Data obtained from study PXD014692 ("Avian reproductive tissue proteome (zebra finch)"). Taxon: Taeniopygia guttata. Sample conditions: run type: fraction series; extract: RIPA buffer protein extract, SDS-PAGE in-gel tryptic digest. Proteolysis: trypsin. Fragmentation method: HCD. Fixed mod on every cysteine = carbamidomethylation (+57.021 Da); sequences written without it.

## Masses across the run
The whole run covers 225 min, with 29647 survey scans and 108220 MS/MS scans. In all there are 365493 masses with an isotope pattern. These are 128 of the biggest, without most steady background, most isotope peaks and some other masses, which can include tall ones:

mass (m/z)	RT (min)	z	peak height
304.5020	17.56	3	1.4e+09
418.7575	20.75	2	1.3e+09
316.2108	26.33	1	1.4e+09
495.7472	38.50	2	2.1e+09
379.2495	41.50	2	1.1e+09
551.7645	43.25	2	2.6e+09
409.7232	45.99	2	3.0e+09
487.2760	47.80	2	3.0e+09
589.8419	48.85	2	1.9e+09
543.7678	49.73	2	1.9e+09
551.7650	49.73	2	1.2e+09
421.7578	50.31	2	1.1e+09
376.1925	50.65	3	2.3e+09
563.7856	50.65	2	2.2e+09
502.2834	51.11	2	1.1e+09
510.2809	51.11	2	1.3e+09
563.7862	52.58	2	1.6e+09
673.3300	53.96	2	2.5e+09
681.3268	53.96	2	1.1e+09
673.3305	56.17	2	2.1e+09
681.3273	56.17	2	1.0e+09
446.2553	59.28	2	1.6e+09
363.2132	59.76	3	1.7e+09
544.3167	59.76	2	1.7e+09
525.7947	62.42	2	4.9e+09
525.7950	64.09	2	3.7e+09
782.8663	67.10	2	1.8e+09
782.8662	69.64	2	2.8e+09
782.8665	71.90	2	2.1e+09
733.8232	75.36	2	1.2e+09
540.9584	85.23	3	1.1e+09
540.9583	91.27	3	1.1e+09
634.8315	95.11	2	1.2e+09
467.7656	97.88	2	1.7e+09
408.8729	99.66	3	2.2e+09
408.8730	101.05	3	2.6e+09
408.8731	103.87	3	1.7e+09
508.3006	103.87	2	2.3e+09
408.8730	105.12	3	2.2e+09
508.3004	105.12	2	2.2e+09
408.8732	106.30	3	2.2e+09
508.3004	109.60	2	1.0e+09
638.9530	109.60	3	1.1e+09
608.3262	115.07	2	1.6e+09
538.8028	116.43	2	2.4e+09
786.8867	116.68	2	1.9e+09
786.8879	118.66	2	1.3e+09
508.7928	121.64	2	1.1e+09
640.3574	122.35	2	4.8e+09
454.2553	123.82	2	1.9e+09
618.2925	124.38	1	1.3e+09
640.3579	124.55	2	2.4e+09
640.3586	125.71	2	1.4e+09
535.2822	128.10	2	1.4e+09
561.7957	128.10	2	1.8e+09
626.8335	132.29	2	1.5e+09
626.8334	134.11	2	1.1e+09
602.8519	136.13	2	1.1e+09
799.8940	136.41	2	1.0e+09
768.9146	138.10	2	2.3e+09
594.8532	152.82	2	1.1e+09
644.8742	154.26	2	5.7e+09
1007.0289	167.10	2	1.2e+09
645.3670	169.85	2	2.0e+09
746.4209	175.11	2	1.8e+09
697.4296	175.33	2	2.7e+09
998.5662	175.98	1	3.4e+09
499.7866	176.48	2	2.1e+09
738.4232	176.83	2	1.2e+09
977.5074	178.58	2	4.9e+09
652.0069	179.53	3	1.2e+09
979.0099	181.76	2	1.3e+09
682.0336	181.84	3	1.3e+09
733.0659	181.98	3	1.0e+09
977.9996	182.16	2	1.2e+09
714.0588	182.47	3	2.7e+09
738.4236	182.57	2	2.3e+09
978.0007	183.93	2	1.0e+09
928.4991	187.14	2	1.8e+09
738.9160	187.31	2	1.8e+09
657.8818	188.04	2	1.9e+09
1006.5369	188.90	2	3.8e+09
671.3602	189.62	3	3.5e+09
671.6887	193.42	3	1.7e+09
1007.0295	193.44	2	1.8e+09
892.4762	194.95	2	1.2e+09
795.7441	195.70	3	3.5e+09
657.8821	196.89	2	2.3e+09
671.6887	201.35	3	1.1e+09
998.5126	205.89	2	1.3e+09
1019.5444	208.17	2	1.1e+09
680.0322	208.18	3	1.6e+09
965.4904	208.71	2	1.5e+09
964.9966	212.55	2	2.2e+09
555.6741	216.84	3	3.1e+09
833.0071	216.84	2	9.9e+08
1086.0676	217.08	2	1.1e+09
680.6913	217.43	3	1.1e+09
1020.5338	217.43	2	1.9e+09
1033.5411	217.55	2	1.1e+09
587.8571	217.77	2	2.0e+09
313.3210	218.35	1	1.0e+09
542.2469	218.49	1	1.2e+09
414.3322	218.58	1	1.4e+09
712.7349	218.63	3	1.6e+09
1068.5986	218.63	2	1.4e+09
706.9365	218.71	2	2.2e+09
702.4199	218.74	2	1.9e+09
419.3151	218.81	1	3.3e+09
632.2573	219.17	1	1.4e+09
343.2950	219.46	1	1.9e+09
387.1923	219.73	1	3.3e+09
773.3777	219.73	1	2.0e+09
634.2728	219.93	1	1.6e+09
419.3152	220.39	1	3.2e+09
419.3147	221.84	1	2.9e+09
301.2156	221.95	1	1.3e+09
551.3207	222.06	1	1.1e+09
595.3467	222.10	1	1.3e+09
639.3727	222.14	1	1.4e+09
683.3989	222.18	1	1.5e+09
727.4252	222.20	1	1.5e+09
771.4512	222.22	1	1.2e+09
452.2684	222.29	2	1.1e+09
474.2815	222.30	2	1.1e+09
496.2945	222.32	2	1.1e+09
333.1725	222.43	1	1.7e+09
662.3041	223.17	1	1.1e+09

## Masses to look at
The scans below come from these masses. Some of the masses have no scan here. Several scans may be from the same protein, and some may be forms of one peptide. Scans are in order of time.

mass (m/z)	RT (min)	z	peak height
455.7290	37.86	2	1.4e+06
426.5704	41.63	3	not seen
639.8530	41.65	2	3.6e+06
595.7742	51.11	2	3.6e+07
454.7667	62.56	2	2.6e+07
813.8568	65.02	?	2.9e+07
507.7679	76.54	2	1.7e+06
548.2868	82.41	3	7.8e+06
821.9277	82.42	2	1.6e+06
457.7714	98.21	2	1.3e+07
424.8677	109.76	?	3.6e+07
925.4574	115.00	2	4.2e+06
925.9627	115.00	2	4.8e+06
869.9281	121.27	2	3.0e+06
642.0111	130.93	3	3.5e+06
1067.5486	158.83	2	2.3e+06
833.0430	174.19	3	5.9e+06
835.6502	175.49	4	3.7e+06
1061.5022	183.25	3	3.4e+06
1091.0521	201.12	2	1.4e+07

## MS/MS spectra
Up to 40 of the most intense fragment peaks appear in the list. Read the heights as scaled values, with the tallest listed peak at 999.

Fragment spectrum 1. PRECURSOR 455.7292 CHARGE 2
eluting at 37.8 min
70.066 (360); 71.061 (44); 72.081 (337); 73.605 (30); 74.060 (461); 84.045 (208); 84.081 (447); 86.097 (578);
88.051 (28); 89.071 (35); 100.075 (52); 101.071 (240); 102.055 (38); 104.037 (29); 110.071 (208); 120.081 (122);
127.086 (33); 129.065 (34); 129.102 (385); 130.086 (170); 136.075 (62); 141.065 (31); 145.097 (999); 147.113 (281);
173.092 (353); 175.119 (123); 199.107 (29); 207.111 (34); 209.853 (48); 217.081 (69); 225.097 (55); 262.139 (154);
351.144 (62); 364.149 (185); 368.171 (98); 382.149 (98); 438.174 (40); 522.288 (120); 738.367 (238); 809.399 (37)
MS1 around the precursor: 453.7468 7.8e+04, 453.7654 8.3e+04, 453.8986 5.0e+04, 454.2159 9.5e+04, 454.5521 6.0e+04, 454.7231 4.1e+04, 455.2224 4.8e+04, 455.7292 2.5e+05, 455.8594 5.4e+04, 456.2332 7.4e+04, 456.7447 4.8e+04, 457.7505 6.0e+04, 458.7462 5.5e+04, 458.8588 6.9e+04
Proposed peptide: TASEFIDK - firm
What each peak is:
70.066 (360) ?; 71.061 (44) ?; 72.081 (337) ?; 73.605 (30) ?; 74.060 (461) a1; 84.045 (208) E-H2O immonium; 84.081 (447) K-NH3 immonium; 86.097 (578) L/I immonium;
88.051 (28) ?; 89.071 (35) ?; 100.075 (52) ?; 101.071 (240) ?; 102.055 (38) E immonium; 104.037 (29) ?; 110.071 (208) ?; 120.081 (122) F immonium;
127.086 (33) ?; 129.065 (34) ?; 129.102 (385) y1-H2O; 130.086 (170) y1-NH3; 136.075 (62) ?; 141.065 (31) ?; 145.097 (999) a2; 147.113 (281) y1;
173.092 (353) b2; 175.119 (123) ?; 199.107 (29) ?; 207.111 (34) ?; 209.853 (48) ?; 217.081 (69) int. SE; 225.097 (55) ?; 262.139 (154) y2;
351.144 (62) ?; 364.149 (185) int. SEF; 368.171 (98) ?; 382.149 (98) ?; 438.174 (40) ?; 522.288 (120) y4; 738.367 (238) y6; 809.399 (37) y7

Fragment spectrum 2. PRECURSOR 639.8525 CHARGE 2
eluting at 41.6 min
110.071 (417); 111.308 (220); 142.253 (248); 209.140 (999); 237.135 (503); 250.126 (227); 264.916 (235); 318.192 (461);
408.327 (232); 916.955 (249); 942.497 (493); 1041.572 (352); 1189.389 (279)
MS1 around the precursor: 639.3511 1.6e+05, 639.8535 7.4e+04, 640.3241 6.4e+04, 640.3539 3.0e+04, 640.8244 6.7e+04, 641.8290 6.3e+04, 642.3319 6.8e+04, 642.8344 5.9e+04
Proposed peptide: HVVPNEVTVQR isolated at M+1 - tentative
What each peak is:
110.071 (417) H immonium; 111.308 (220) ?; 142.253 (248) ?; 209.140 (999) a2; 237.135 (503) b2; 250.126 (227) ?; 264.916 (235) ?; 318.192 (461) b3-H2O;
408.327 (232) ?; 916.955 (249) ?; 942.497 (493) y8; 1041.572 (352) y9; 1189.389 (279) ?

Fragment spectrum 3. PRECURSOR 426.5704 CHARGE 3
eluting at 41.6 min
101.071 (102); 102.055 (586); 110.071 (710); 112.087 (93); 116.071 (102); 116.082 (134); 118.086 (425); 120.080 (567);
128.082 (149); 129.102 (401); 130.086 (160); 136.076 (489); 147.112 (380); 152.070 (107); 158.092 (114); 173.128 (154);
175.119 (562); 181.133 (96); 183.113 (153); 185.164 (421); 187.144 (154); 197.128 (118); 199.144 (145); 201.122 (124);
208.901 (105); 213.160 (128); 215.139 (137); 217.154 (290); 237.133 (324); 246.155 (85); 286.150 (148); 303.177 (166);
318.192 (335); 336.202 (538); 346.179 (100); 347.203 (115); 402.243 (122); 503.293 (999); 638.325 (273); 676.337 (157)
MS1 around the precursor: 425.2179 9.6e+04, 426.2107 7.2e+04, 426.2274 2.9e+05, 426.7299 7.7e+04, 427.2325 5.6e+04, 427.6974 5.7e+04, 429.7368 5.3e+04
Proposed peptide: HVVPNEVTVQR - firm
What each peak is:
101.071 (102) Q immonium; 102.055 (586) E immonium; 110.071 (710) H immonium; 112.087 (93) R-NH3 immonium; 116.071 (102) ?; 116.082 (134) ?; 118.086 (425) ?; 120.080 (567) ?;
128.082 (149) ?; 129.102 (401) ?; 130.086 (160) ?; 136.076 (489) ?; 147.112 (380) ?; 152.070 (107) ?; 158.092 (114) y1-NH3; 173.128 (154) ?;
175.119 (562) y1; 181.133 (96) ?; 183.113 (153) ?; 185.164 (421) ?; 187.144 (154) ?; 197.128 (118) ?; 199.144 (145) ?; 201.122 (124) ?;
208.901 (105) ?; 213.160 (128) ?; 215.139 (137) ?; 217.154 (290) ?; 237.133 (324) b2; 246.155 (85) ?; 286.150 (148) y2-NH3; 303.177 (166) y2;
318.192 (335) b3-H2O; 336.202 (538) b3; 346.179 (100) ?; 347.203 (115) ?; 402.243 (122) y3; 503.293 (999) y4; 638.325 (273) ?; 676.337 (157) b6

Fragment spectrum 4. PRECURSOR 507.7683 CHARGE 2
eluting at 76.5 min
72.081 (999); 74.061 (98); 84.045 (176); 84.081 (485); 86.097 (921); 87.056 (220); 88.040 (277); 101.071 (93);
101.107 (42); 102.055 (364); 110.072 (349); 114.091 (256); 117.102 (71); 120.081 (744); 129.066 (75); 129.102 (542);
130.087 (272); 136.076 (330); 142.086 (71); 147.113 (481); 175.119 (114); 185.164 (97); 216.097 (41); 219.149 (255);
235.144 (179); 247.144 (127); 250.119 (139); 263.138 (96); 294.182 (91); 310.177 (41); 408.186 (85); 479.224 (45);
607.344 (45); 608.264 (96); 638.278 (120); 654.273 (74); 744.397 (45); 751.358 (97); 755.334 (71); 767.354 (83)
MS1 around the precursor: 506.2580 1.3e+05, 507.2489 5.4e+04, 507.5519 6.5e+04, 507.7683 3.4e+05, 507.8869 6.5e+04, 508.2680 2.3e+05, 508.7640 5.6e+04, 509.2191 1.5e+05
Proposed peptide: (ac)-VEHAEFLK - firm
What each peak is:
72.081 (999) V immonium; 74.061 (98) ?; 84.045 (176) E-H2O immonium; 84.081 (485) K-NH3 immonium; 86.097 (921) L/I immonium; 87.056 (220) ?; 88.040 (277) ?; 101.071 (93) ?;
101.107 (42) K immonium; 102.055 (364) E immonium; 110.072 (349) H immonium; 114.091 (256) a1; 117.102 (71) ?; 120.081 (744) F immonium; 129.066 (75) ?; 129.102 (542) y1-H2O;
130.087 (272) y1-NH3; 136.076 (330) ?; 142.086 (71) b1; 147.113 (481) y1; 175.119 (114) ?; 185.164 (97) ?; 216.097 (41) ?; 219.149 (255) ?;
235.144 (179) ?; 247.144 (127) ?; 250.119 (139) ?; 263.138 (96) ?; 294.182 (91) ?; 310.177 (41) ?; 408.186 (85) b3; 479.224 (45) b4;
607.344 (45) y5; 608.264 (96) b5; 638.278 (120) ?; 654.273 (74) ?; 744.397 (45) y6; 751.358 (97) ?; 755.334 (71) b6; 767.354 (83) ?

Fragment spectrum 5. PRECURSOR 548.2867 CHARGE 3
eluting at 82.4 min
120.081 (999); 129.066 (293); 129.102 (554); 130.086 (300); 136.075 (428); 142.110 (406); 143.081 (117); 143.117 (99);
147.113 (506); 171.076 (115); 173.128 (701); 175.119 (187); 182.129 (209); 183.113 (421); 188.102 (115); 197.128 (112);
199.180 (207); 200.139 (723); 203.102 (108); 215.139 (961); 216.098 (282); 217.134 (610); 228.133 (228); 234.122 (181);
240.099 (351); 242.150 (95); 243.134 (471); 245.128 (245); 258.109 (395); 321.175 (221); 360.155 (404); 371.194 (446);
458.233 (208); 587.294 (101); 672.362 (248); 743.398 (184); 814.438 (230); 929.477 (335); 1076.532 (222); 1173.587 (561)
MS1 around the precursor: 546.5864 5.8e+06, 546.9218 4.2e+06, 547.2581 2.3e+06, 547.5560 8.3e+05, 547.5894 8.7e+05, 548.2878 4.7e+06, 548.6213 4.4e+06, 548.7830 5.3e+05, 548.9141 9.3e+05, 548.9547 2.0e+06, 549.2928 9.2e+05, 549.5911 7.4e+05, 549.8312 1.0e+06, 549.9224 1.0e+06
Proposed peptide: IEQVPFDAATLHSSK - firm
What each peak is:
120.081 (999) F immonium; 129.066 (293) ?; 129.102 (554) y1-H2O; 130.086 (300) y1-NH3; 136.075 (428) ?; 142.110 (406) ?; 143.081 (117) int. AA; 143.117 (99) ?;
147.113 (506) y1; 171.076 (115) ?; 173.128 (701) ?; 175.119 (187) ?; 182.129 (209) ?; 183.113 (421) ?; 188.102 (115) ?; 197.128 (112) int. VP;
199.180 (207) ?; 200.139 (723) int. QV-CO; 203.102 (108) ?; 215.139 (961) a2; 216.098 (282) ?; 217.134 (610) int. PF-CO; 228.133 (228) int. QV; 234.122 (181) ?;
240.099 (351) ?; 242.150 (95) ?; 243.134 (471) b2; 245.128 (245) int. PF; 258.109 (395) int. EQ; 321.175 (221) y3; 360.155 (404) int. PFD; 371.194 (446) b3;
458.233 (208) y4; 587.294 (101) y11^2; 672.362 (248) y6; 743.398 (184) y7; 814.438 (230) y8; 929.477 (335) y9; 1076.532 (222) y10; 1173.587 (561) y11

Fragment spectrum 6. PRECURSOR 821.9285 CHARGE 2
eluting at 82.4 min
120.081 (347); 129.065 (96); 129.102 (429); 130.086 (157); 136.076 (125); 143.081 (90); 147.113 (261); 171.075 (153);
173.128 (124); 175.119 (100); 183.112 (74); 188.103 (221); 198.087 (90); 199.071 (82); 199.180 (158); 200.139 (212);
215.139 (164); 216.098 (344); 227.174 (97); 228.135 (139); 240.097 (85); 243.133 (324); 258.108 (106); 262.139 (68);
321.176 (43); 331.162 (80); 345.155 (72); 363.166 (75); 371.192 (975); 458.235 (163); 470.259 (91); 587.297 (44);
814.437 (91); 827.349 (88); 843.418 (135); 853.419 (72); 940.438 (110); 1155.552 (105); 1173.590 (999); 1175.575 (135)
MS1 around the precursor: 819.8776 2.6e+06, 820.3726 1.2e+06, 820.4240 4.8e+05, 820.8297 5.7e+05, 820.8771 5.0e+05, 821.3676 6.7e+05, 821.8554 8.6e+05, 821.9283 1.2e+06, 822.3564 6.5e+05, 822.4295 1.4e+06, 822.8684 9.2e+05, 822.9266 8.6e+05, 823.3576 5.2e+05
Same neutral mass as scan 5, at another charge and at about the same time. The peaks in common include that scan's b2, b3, y1, y3, y4, y8, y11 and y11^2.
Proposed peptide: IEQVPFDAATLHSSK - firm
What each peak is:
120.081 (347) F immonium; 129.065 (96) ?; 129.102 (429) y1-H2O; 130.086 (157) y1-NH3; 136.076 (125) ?; 143.081 (90) int. AA; 147.113 (261) y1; 171.075 (153) ?;
173.128 (124) ?; 175.119 (100) ?; 183.112 (74) ?; 188.103 (221) ?; 198.087 (90) ?; 199.071 (82) ?; 199.180 (158) ?; 200.139 (212) int. QV-CO;
215.139 (164) a2; 216.098 (344) ?; 227.174 (97) ?; 228.135 (139) int. QV; 240.097 (85) int. EQ-H2O; 243.133 (324) b2; 258.108 (106) int. EQ; 262.139 (68) ?;
321.176 (43) y3; 331.162 (80) ?; 345.155 (72) ?; 363.166 (75) ?; 371.192 (975) b3; 458.235 (163) y4; 470.259 (91) b4; 587.297 (44) y11^2;
814.437 (91) y8; 827.349 (88) ?; 843.418 (135) ?; 853.419 (72) ?; 940.438 (110) ?; 1155.552 (105) ?; 1173.590 (999) y11; 1175.575 (135) ?

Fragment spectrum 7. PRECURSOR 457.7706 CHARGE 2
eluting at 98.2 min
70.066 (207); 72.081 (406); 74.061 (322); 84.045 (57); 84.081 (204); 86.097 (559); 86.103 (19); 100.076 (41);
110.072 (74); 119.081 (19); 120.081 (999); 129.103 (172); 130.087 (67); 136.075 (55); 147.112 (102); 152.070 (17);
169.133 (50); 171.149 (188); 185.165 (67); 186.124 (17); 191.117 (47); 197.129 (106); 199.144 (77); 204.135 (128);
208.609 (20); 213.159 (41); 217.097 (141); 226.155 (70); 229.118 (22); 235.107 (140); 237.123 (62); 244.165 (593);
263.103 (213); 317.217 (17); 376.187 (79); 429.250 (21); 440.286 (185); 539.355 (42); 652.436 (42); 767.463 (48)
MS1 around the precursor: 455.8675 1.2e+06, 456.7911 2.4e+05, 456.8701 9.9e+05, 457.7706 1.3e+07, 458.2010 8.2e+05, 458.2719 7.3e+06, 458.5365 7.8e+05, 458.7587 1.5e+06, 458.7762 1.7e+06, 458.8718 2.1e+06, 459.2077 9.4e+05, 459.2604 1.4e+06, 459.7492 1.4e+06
Proposed peptide: FDLVPVPK - firm
What each peak is:
70.066 (207) P immonium; 72.081 (406) V immonium; 74.061 (322) ?; 84.045 (57) ?; 84.081 (204) K-NH3 immonium; 86.097 (559) L/I immonium; 86.103 (19) ?; 100.076 (41) ?;
110.072 (74) ?; 119.081 (19) ?; 120.081 (999) F immonium; 129.103 (172) y1-H2O; 130.087 (67) y1-NH3; 136.075 (55) ?; 147.112 (102) y1; 152.070 (17) ?;
169.133 (50) int. VP-CO; 171.149 (188) ?; 185.165 (67) int. LV-CO; 186.124 (17) ?; 191.117 (47) ?; 197.129 (106) int. VP; 199.144 (77) ?; 204.135 (128) ?;
208.609 (20) ?; 213.159 (41) int. LV; 217.097 (141) ?; 226.155 (70) y2-H2O; 229.118 (22) int. DL; 235.107 (140) a2; 237.123 (62) ?; 244.165 (593) y2;
263.103 (213) b2; 317.217 (17) ?; 376.187 (79) b3; 429.250 (21) ?; 440.286 (185) y4; 539.355 (42) y5; 652.436 (42) y6; 767.463 (48) y7

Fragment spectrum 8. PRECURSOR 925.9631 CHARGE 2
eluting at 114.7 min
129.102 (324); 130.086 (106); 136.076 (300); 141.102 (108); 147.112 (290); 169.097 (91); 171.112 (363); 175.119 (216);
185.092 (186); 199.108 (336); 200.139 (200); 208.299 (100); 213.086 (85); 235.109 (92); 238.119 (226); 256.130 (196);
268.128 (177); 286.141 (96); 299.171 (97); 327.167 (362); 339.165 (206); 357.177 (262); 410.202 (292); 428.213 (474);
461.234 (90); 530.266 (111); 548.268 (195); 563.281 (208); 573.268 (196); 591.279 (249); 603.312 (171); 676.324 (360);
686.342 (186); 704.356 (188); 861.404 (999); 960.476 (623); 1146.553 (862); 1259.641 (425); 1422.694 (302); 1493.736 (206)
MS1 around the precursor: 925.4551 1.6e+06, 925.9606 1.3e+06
Proposed peptide: TPSAAYLWVGQGASNAEK isolated at M+1 - firm
What each peak is:
129.102 (324) y1-H2O; 130.086 (106) y1-NH3; 136.076 (300) Y immonium; 141.102 (108) ?; 147.112 (290) y1; 169.097 (91) ?; 171.112 (363) a2; 175.119 (216) ?;
185.092 (186) int. PS; 199.108 (336) b2; 200.139 (200) ?; 208.299 (100) ?; 213.086 (85) ?; 235.109 (92) int. AY; 238.119 (226) int. PSA-H2O; 256.130 (196) int. PSA;
268.128 (177) b3-H2O; 286.141 (96) b3; 299.171 (97) ?; 327.167 (362) int. PSAA; 339.165 (206) b4-H2O; 357.177 (262) b4; 410.202 (292) b5-H2O; 428.213 (474) b5;
461.234 (90) y4; 530.266 (111) ?; 548.268 (195) y5; 563.281 (208) a6; 573.268 (196) b6-H2O; 591.279 (249) b6; 603.312 (171) int. PSAAYL; 676.324 (360) y7;
686.342 (186) b7-H2O; 704.356 (188) b7; 861.404 (999) y9; 960.476 (623) y10; 1146.553 (862) y11; 1259.641 (425) y12; 1422.694 (302) y13; 1493.736 (206) y14

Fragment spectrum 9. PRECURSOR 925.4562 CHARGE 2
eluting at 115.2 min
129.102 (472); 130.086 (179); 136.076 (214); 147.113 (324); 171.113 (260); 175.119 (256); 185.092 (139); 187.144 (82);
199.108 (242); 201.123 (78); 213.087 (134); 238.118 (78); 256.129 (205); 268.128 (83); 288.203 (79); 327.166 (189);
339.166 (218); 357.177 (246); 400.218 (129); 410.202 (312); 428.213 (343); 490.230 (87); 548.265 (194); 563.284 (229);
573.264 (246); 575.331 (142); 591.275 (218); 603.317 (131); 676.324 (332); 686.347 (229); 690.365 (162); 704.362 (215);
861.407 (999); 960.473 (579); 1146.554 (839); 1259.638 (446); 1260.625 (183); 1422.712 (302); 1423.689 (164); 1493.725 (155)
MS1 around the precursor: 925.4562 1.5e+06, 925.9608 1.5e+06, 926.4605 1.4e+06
Proposed peptide: TPSAAYLWVGQGASNAEK - firm
What each peak is:
129.102 (472) y1-H2O; 130.086 (179) y1-NH3; 136.076 (214) Y immonium; 147.113 (324) y1; 171.113 (260) a2; 175.119 (256) ?; 185.092 (139) int. PS; 187.144 (82) ?;
199.108 (242) b2; 201.123 (78) ?; 213.087 (134) ?; 238.118 (78) int. PSA-H2O; 256.129 (205) int. PSA; 268.128 (83) b3-H2O; 288.203 (79) ?; 327.166 (189) int. PSAA;
339.166 (218) b4-H2O; 357.177 (246) b4; 400.218 (129) a5; 410.202 (312) b5-H2O; 428.213 (343) b5; 490.230 (87) int. PSAAY; 548.265 (194) y5; 563.284 (229) a6;
573.264 (246) b6-H2O; 575.331 (142) ?; 591.275 (218) b6; 603.317 (131) int. PSAAYL; 676.324 (332) y7; 686.347 (229) b7-H2O; 690.365 (162) ?; 704.362 (215) b7;
861.407 (999) y9; 960.473 (579) y10; 1146.554 (839) y11; 1259.638 (446) y12; 1260.625 (183) ?; 1422.712 (302) y13; 1423.689 (164) ?; 1493.725 (155) y14

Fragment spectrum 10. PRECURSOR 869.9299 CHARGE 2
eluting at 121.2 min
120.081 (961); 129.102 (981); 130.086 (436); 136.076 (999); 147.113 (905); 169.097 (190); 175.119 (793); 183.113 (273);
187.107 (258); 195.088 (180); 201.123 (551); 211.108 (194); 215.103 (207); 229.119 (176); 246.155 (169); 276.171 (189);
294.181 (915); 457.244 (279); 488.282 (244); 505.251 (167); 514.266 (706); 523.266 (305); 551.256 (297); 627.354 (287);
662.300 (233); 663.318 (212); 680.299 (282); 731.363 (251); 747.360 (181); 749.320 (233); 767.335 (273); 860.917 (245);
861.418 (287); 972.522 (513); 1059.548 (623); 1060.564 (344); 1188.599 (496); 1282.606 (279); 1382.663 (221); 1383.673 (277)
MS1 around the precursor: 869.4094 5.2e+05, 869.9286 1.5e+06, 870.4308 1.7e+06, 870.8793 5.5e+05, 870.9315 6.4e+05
Proposed peptide: EVQGHESPTFLGYFK - firm
What each peak is:
120.081 (961) F immonium; 129.102 (981) y1-H2O; 130.086 (436) y1-NH3; 136.076 (999) Y immonium; 147.113 (905) y1; 169.097 (190) ?; 175.119 (793) ?; 183.113 (273) ?;
187.107 (258) ?; 195.088 (180) int. GH; 201.123 (551) a2; 211.108 (194) b2-H2O; 215.103 (207) ?; 229.119 (176) b2; 246.155 (169) ?; 276.171 (189) y2-H2O;
294.181 (915) y2; 457.244 (279) y3; 488.282 (244) ?; 505.251 (167) ?; 514.266 (706) y4; 523.266 (305) a5; 551.256 (297) b5; 627.354 (287) y5;
662.300 (233) b6-H2O; 663.318 (212) y11^2; 680.299 (282) b6; 731.363 (251) ?; 747.360 (181) y13-NH3^2; 749.320 (233) b7-H2O; 767.335 (273) b7; 860.917 (245) precursor-H2O^2;
861.418 (287) precursor-NH3^2; 972.522 (513) y8; 1059.548 (623) y9; 1060.564 (344) ?; 1188.599 (496) y10; 1282.606 (279) b12; 1382.663 (221) y12; 1383.673 (277) y12 isotope

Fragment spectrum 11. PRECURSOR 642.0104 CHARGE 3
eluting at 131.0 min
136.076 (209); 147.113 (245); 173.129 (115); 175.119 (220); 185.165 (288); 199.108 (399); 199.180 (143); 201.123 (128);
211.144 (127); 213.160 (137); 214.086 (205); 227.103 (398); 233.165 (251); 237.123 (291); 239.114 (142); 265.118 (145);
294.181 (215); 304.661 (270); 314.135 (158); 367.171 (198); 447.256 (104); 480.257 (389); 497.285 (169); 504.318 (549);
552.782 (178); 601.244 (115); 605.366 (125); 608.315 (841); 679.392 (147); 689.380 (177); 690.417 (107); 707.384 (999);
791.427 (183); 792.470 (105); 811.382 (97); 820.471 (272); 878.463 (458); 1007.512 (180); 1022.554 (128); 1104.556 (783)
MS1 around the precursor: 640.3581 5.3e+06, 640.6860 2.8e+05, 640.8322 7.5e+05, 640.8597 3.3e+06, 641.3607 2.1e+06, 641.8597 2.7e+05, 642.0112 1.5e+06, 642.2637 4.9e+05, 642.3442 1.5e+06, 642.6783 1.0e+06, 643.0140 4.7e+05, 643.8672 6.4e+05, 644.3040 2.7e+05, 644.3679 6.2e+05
Proposed peptide: HTQIQVLPESGETPLFK - firm
What each peak is:
136.076 (209) ?; 147.113 (245) y1; 173.129 (115) ?; 175.119 (220) ?; 185.165 (288) int. VL-CO; 199.108 (399) int. TP; 199.180 (143) ?; 201.123 (128) ?;
211.144 (127) int. LP; 213.160 (137) int. VL; 214.086 (205) ?; 227.103 (398) int. PE; 233.165 (251) ?; 237.123 (291) ?; 239.114 (142) b2; 265.118 (145) ?;
294.181 (215) y2; 304.661 (270) b5^2; 314.135 (158) int. PES; 367.171 (198) b3; 447.256 (104) ?; 480.257 (389) b4; 497.285 (169) ?; 504.318 (549) y4;
552.782 (178) y10^2; 601.244 (115) int. PESGET; 605.366 (125) y5; 608.315 (841) b5; 679.392 (147) a6; 689.380 (177) ?; 690.417 (107) ?; 707.384 (999) b6;
791.427 (183) y7; 792.470 (105) a7; 811.382 (97) ?; 820.471 (272) b7; 878.463 (458) y8; 1007.512 (180) y9; 1022.554 (128) ?; 1104.556 (783) y10

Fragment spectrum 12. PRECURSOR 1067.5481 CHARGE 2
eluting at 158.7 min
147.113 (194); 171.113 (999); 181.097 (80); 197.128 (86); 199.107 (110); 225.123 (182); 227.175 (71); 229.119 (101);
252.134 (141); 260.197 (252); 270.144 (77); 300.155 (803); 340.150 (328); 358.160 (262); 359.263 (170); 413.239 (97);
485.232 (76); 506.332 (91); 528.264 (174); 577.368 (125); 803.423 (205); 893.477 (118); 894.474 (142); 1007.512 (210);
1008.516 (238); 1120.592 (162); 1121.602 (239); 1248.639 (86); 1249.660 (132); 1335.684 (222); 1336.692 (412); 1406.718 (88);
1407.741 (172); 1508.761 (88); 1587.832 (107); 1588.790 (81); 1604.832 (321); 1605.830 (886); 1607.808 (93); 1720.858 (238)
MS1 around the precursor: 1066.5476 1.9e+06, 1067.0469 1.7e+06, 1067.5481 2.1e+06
Proposed peptide: AVELDPTASQLNSNDAFVLK isolated at M+2 - firm
What each peak is:
147.113 (194) y1; 171.113 (999) b2; 181.097 (80) int. PT-H2O; 197.128 (86) ?; 199.107 (110) int. PT; 225.123 (182) ?; 227.175 (71) ?; 229.119 (101) int. VE;
252.134 (141) int. PTA-H2O; 260.197 (252) y2; 270.144 (77) int. PTA; 300.155 (803) b3; 340.150 (328) int. ELD-H2O; 358.160 (262) int. ELD; 359.263 (170) y3; 413.239 (97) b4;
485.232 (76) int. PTASQ; 506.332 (91) y4; 528.264 (174) b5; 577.368 (125) y5; 803.423 (205) ?; 893.477 (118) y8; 894.474 (142) y8 isotope; 1007.512 (210) y9;
1008.516 (238) y9 isotope; 1120.592 (162) y10; 1121.602 (239) y10 isotope; 1248.639 (86) y11; 1249.660 (132) ?; 1335.684 (222) y12; 1336.692 (412) y12 isotope; 1406.718 (88) y13;
1407.741 (172) ?; 1508.761 (88) ?; 1587.832 (107) ?; 1588.790 (81) ?; 1604.832 (321) y15; 1605.830 (886) y15 isotope; 1607.808 (93) ?; 1720.858 (238) ?

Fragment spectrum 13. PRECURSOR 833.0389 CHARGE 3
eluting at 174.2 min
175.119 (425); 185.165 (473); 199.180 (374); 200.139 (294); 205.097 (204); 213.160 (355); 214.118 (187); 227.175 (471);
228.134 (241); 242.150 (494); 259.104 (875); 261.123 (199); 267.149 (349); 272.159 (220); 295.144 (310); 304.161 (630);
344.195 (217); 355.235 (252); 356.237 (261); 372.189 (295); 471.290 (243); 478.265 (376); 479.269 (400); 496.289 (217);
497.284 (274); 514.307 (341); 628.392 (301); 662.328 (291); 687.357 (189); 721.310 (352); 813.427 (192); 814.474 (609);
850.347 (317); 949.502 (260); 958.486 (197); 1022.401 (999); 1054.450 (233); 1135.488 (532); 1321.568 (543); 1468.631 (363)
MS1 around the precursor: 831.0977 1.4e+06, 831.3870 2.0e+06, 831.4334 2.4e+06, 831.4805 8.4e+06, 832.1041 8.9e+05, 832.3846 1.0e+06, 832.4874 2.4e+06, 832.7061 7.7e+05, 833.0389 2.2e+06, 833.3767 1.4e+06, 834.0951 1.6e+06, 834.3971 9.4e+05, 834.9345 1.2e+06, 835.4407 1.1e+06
Proposed peptide: SGNLQYDLHFWLGDESSQDER isolated at M+1 - good
What each peak is:
175.119 (425) y1; 185.165 (473) ?; 199.180 (374) ?; 200.139 (294) ?; 205.097 (204) ?; 213.160 (355) ?; 214.118 (187) ?; 227.175 (471) ?;
228.134 (241) ?; 242.150 (494) ?; 259.104 (875) b3; 261.123 (199) ?; 267.149 (349) ?; 272.159 (220) ?; 295.144 (310) ?; 304.161 (630) y2;
344.195 (217) a4; 355.235 (252) ?; 356.237 (261) ?; 372.189 (295) b4; 471.290 (243) ?; 478.265 (376) ?; 479.269 (400) ?; 496.289 (217) ?;
497.284 (274) ?; 514.307 (341) ?; 628.392 (301) ?; 662.328 (291) ?; 687.357 (189) ?; 721.310 (352) y6; 813.427 (192) ?; 814.474 (609) ?;
850.347 (317) y7; 949.502 (260) ?; 958.486 (197) ?; 1022.401 (999) y9; 1054.450 (233) y17-NH3^2; 1135.488 (532) y10; 1321.568 (543) y11; 1468.631 (363) y12

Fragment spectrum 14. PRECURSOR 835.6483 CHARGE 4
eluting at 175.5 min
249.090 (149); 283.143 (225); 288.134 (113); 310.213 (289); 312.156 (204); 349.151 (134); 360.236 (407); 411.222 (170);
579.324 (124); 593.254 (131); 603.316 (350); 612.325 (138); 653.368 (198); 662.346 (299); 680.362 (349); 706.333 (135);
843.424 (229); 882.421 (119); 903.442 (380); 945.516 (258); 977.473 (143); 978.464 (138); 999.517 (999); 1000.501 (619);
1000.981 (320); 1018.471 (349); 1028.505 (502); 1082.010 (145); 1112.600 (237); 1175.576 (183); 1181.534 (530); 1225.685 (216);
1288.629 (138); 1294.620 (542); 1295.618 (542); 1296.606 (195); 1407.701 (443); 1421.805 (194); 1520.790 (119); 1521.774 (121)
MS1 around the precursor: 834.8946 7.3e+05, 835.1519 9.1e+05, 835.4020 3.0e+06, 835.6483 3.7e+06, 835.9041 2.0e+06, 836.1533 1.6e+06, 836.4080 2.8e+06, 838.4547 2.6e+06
Proposed peptide: VPVDPATYGQFYGGDSYIILYDYQHDGKR isolated at M+2 - good
What each peak is:
249.090 (149) ?; 283.143 (225) ?; 288.134 (113) ?; 310.213 (289) ?; 312.156 (204) int. PVD; 349.151 (134) int. YGQ; 360.236 (407) y3; 411.222 (170) b4;
579.324 (124) ?; 593.254 (131) ?; 603.316 (350) ?; 612.325 (138) y5; 653.368 (198) ?; 662.346 (299) b7-H2O; 680.362 (349) b7; 706.333 (135) ?;
843.424 (229) b8; 882.421 (119) ?; 903.442 (380) y7; 945.516 (258) ?; 977.473 (143) ?; 978.464 (138) ?; 999.517 (999) ?; 1000.501 (619) ?;
1000.981 (320) ?; 1018.471 (349) y8; 1028.505 (502) b10; 1082.010 (145) y18^2; 1112.600 (237) ?; 1175.576 (183) b11; 1181.534 (530) y9; 1225.685 (216) ?;
1288.629 (138) ?; 1294.620 (542) y10; 1295.618 (542) y10 isotope; 1296.606 (195) ?; 1407.701 (443) y11; 1421.805 (194) ?; 1520.790 (119) y12; 1521.774 (121) ?

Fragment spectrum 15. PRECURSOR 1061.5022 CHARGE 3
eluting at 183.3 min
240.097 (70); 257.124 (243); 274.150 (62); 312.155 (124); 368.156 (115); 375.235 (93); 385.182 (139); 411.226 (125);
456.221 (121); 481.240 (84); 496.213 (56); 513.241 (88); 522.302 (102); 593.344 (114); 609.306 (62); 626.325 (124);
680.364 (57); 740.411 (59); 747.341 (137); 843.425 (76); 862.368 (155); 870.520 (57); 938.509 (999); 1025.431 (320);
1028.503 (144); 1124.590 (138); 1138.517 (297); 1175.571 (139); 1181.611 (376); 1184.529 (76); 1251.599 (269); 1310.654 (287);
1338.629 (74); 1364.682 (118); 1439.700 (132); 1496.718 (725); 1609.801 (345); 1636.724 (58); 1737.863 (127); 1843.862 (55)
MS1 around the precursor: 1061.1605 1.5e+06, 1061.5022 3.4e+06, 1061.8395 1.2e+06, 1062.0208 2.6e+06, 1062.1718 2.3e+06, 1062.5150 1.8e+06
Proposed peptide: VPVDPATYGQFYGGDSYIILYDYQHDGK isolated at M+1 - good
What each peak is:
240.097 (70) ?; 257.124 (243) ?; 274.150 (62) ?; 312.155 (124) int. PVD; 368.156 (115) ?; 375.235 (93) ?; 385.182 (139) ?; 411.226 (125) b4;
456.221 (121) y4; 481.240 (84) ?; 496.213 (56) ?; 513.241 (88) ?; 522.302 (102) ?; 593.344 (114) ?; 609.306 (62) ?; 626.325 (124) ?;
680.364 (57) b7; 740.411 (59) ?; 747.341 (137) y6; 843.425 (76) b8; 862.368 (155) y7; 870.520 (57) ?; 938.509 (999) ?; 1025.431 (320) y8;
1028.503 (144) b10; 1124.590 (138) ?; 1138.517 (297) y9; 1175.571 (139) b11; 1181.611 (376) ?; 1184.529 (76) ?; 1251.599 (269) y10; 1310.654 (287) ?;
1338.629 (74) b12; 1364.682 (118) y11; 1439.700 (132) ?; 1496.718 (725) ?; 1609.801 (345) ?; 1636.724 (58) b16-H2O; 1737.863 (127) ?; 1843.862 (55) y16

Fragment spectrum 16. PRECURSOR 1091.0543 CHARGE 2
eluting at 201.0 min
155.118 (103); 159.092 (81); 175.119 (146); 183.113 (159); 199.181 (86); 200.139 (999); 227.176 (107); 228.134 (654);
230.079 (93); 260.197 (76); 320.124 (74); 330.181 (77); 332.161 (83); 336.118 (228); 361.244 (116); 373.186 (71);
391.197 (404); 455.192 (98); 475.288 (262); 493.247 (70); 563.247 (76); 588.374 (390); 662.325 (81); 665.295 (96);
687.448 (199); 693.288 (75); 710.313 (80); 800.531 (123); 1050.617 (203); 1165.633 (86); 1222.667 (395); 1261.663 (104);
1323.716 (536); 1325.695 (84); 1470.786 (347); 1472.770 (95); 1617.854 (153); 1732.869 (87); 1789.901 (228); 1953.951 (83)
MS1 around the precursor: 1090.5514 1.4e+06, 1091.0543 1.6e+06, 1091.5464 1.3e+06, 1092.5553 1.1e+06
Proposed peptide: NLYGDFFTGDSYLVLNTIK isolated at M+1 - firm
What each peak is:
155.118 (103) ?; 159.092 (81) ?; 175.119 (146) ?; 183.113 (159) ?; 199.181 (86) ?; 200.139 (999) a2; 227.176 (107) ?; 228.134 (654) b2;
230.079 (93) ?; 260.197 (76) y2; 320.124 (74) int. GDF; 330.181 (77) ?; 332.161 (83) ?; 336.118 (228) int. YGD; 361.244 (116) y3; 373.186 (71) b3-H2O;
391.197 (404) b3; 455.192 (98) ?; 475.288 (262) y4; 493.247 (70) ?; 563.247 (76) b5; 588.374 (390) y5; 662.325 (81) ?; 665.295 (96) ?;
687.448 (199) y6; 693.288 (75) b6-NH3; 710.313 (80) b6; 800.531 (123) y7; 1050.617 (203) y9; 1165.633 (86) ?; 1222.667 (395) y11; 1261.663 (104) ?;
1323.716 (536) y12; 1325.695 (84) ?; 1470.786 (347) y13; 1472.770 (95) ?; 1617.854 (153) y14; 1732.869 (87) y15; 1789.901 (228) y16; 1953.951 (83) ?

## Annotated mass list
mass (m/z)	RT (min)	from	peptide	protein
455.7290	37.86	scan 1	TASEFIDK	GSN
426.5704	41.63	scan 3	HVVPNEVTVQR	GSN
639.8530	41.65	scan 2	HVVPNEVTVQR isolated at M+1 (uncertain)	GSN, if the peptide is right
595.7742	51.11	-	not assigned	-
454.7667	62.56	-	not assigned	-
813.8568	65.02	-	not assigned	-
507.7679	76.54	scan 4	(ac)-VEHAEFLK	GSN
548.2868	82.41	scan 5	IEQVPFDAATLHSSK	GSN
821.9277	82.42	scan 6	IEQVPFDAATLHSSK	GSN
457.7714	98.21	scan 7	FDLVPVPK	GSN
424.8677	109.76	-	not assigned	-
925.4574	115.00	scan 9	TPSAAYLWVGQGASNAEK	GSN
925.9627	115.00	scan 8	TPSAAYLWVGQGASNAEK isolated at M+1	GSN
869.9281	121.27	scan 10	EVQGHESPTFLGYFK	GSN
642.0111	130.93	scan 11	HTQIQVLPESGETPLFK	GSN
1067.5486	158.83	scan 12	AVELDPTASQLNSNDAFVLK isolated at M+2	GSN
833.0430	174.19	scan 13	SGNLQYDLHFWLGDESSQDER isolated at M+1	GSN
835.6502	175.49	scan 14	VPVDPATYGQFYGGDSYIILYDYQHDGKR isolated at M+2	GSN
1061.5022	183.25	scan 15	VPVDPATYGQFYGGDSYIILYDYQHDGK isolated at M+1	GSN
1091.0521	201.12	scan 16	NLYGDFFTGDSYLVLNTIK isolated at M+1	GSN

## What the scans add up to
- Scans 1, 3, 4, 5, 6, 7, 8, 9, 10, 11, 12, 13, 14, 15 and 16: 13 peptides of Gelsolin (GSN, A0A674GU47). These scans cover residues 50-57, 72-98, 101-121, 144-158, 174-184, 357-364, 370-386, 413-427, 451-479 and 571-608 of its 775 residues. Scan 2 may belong here too.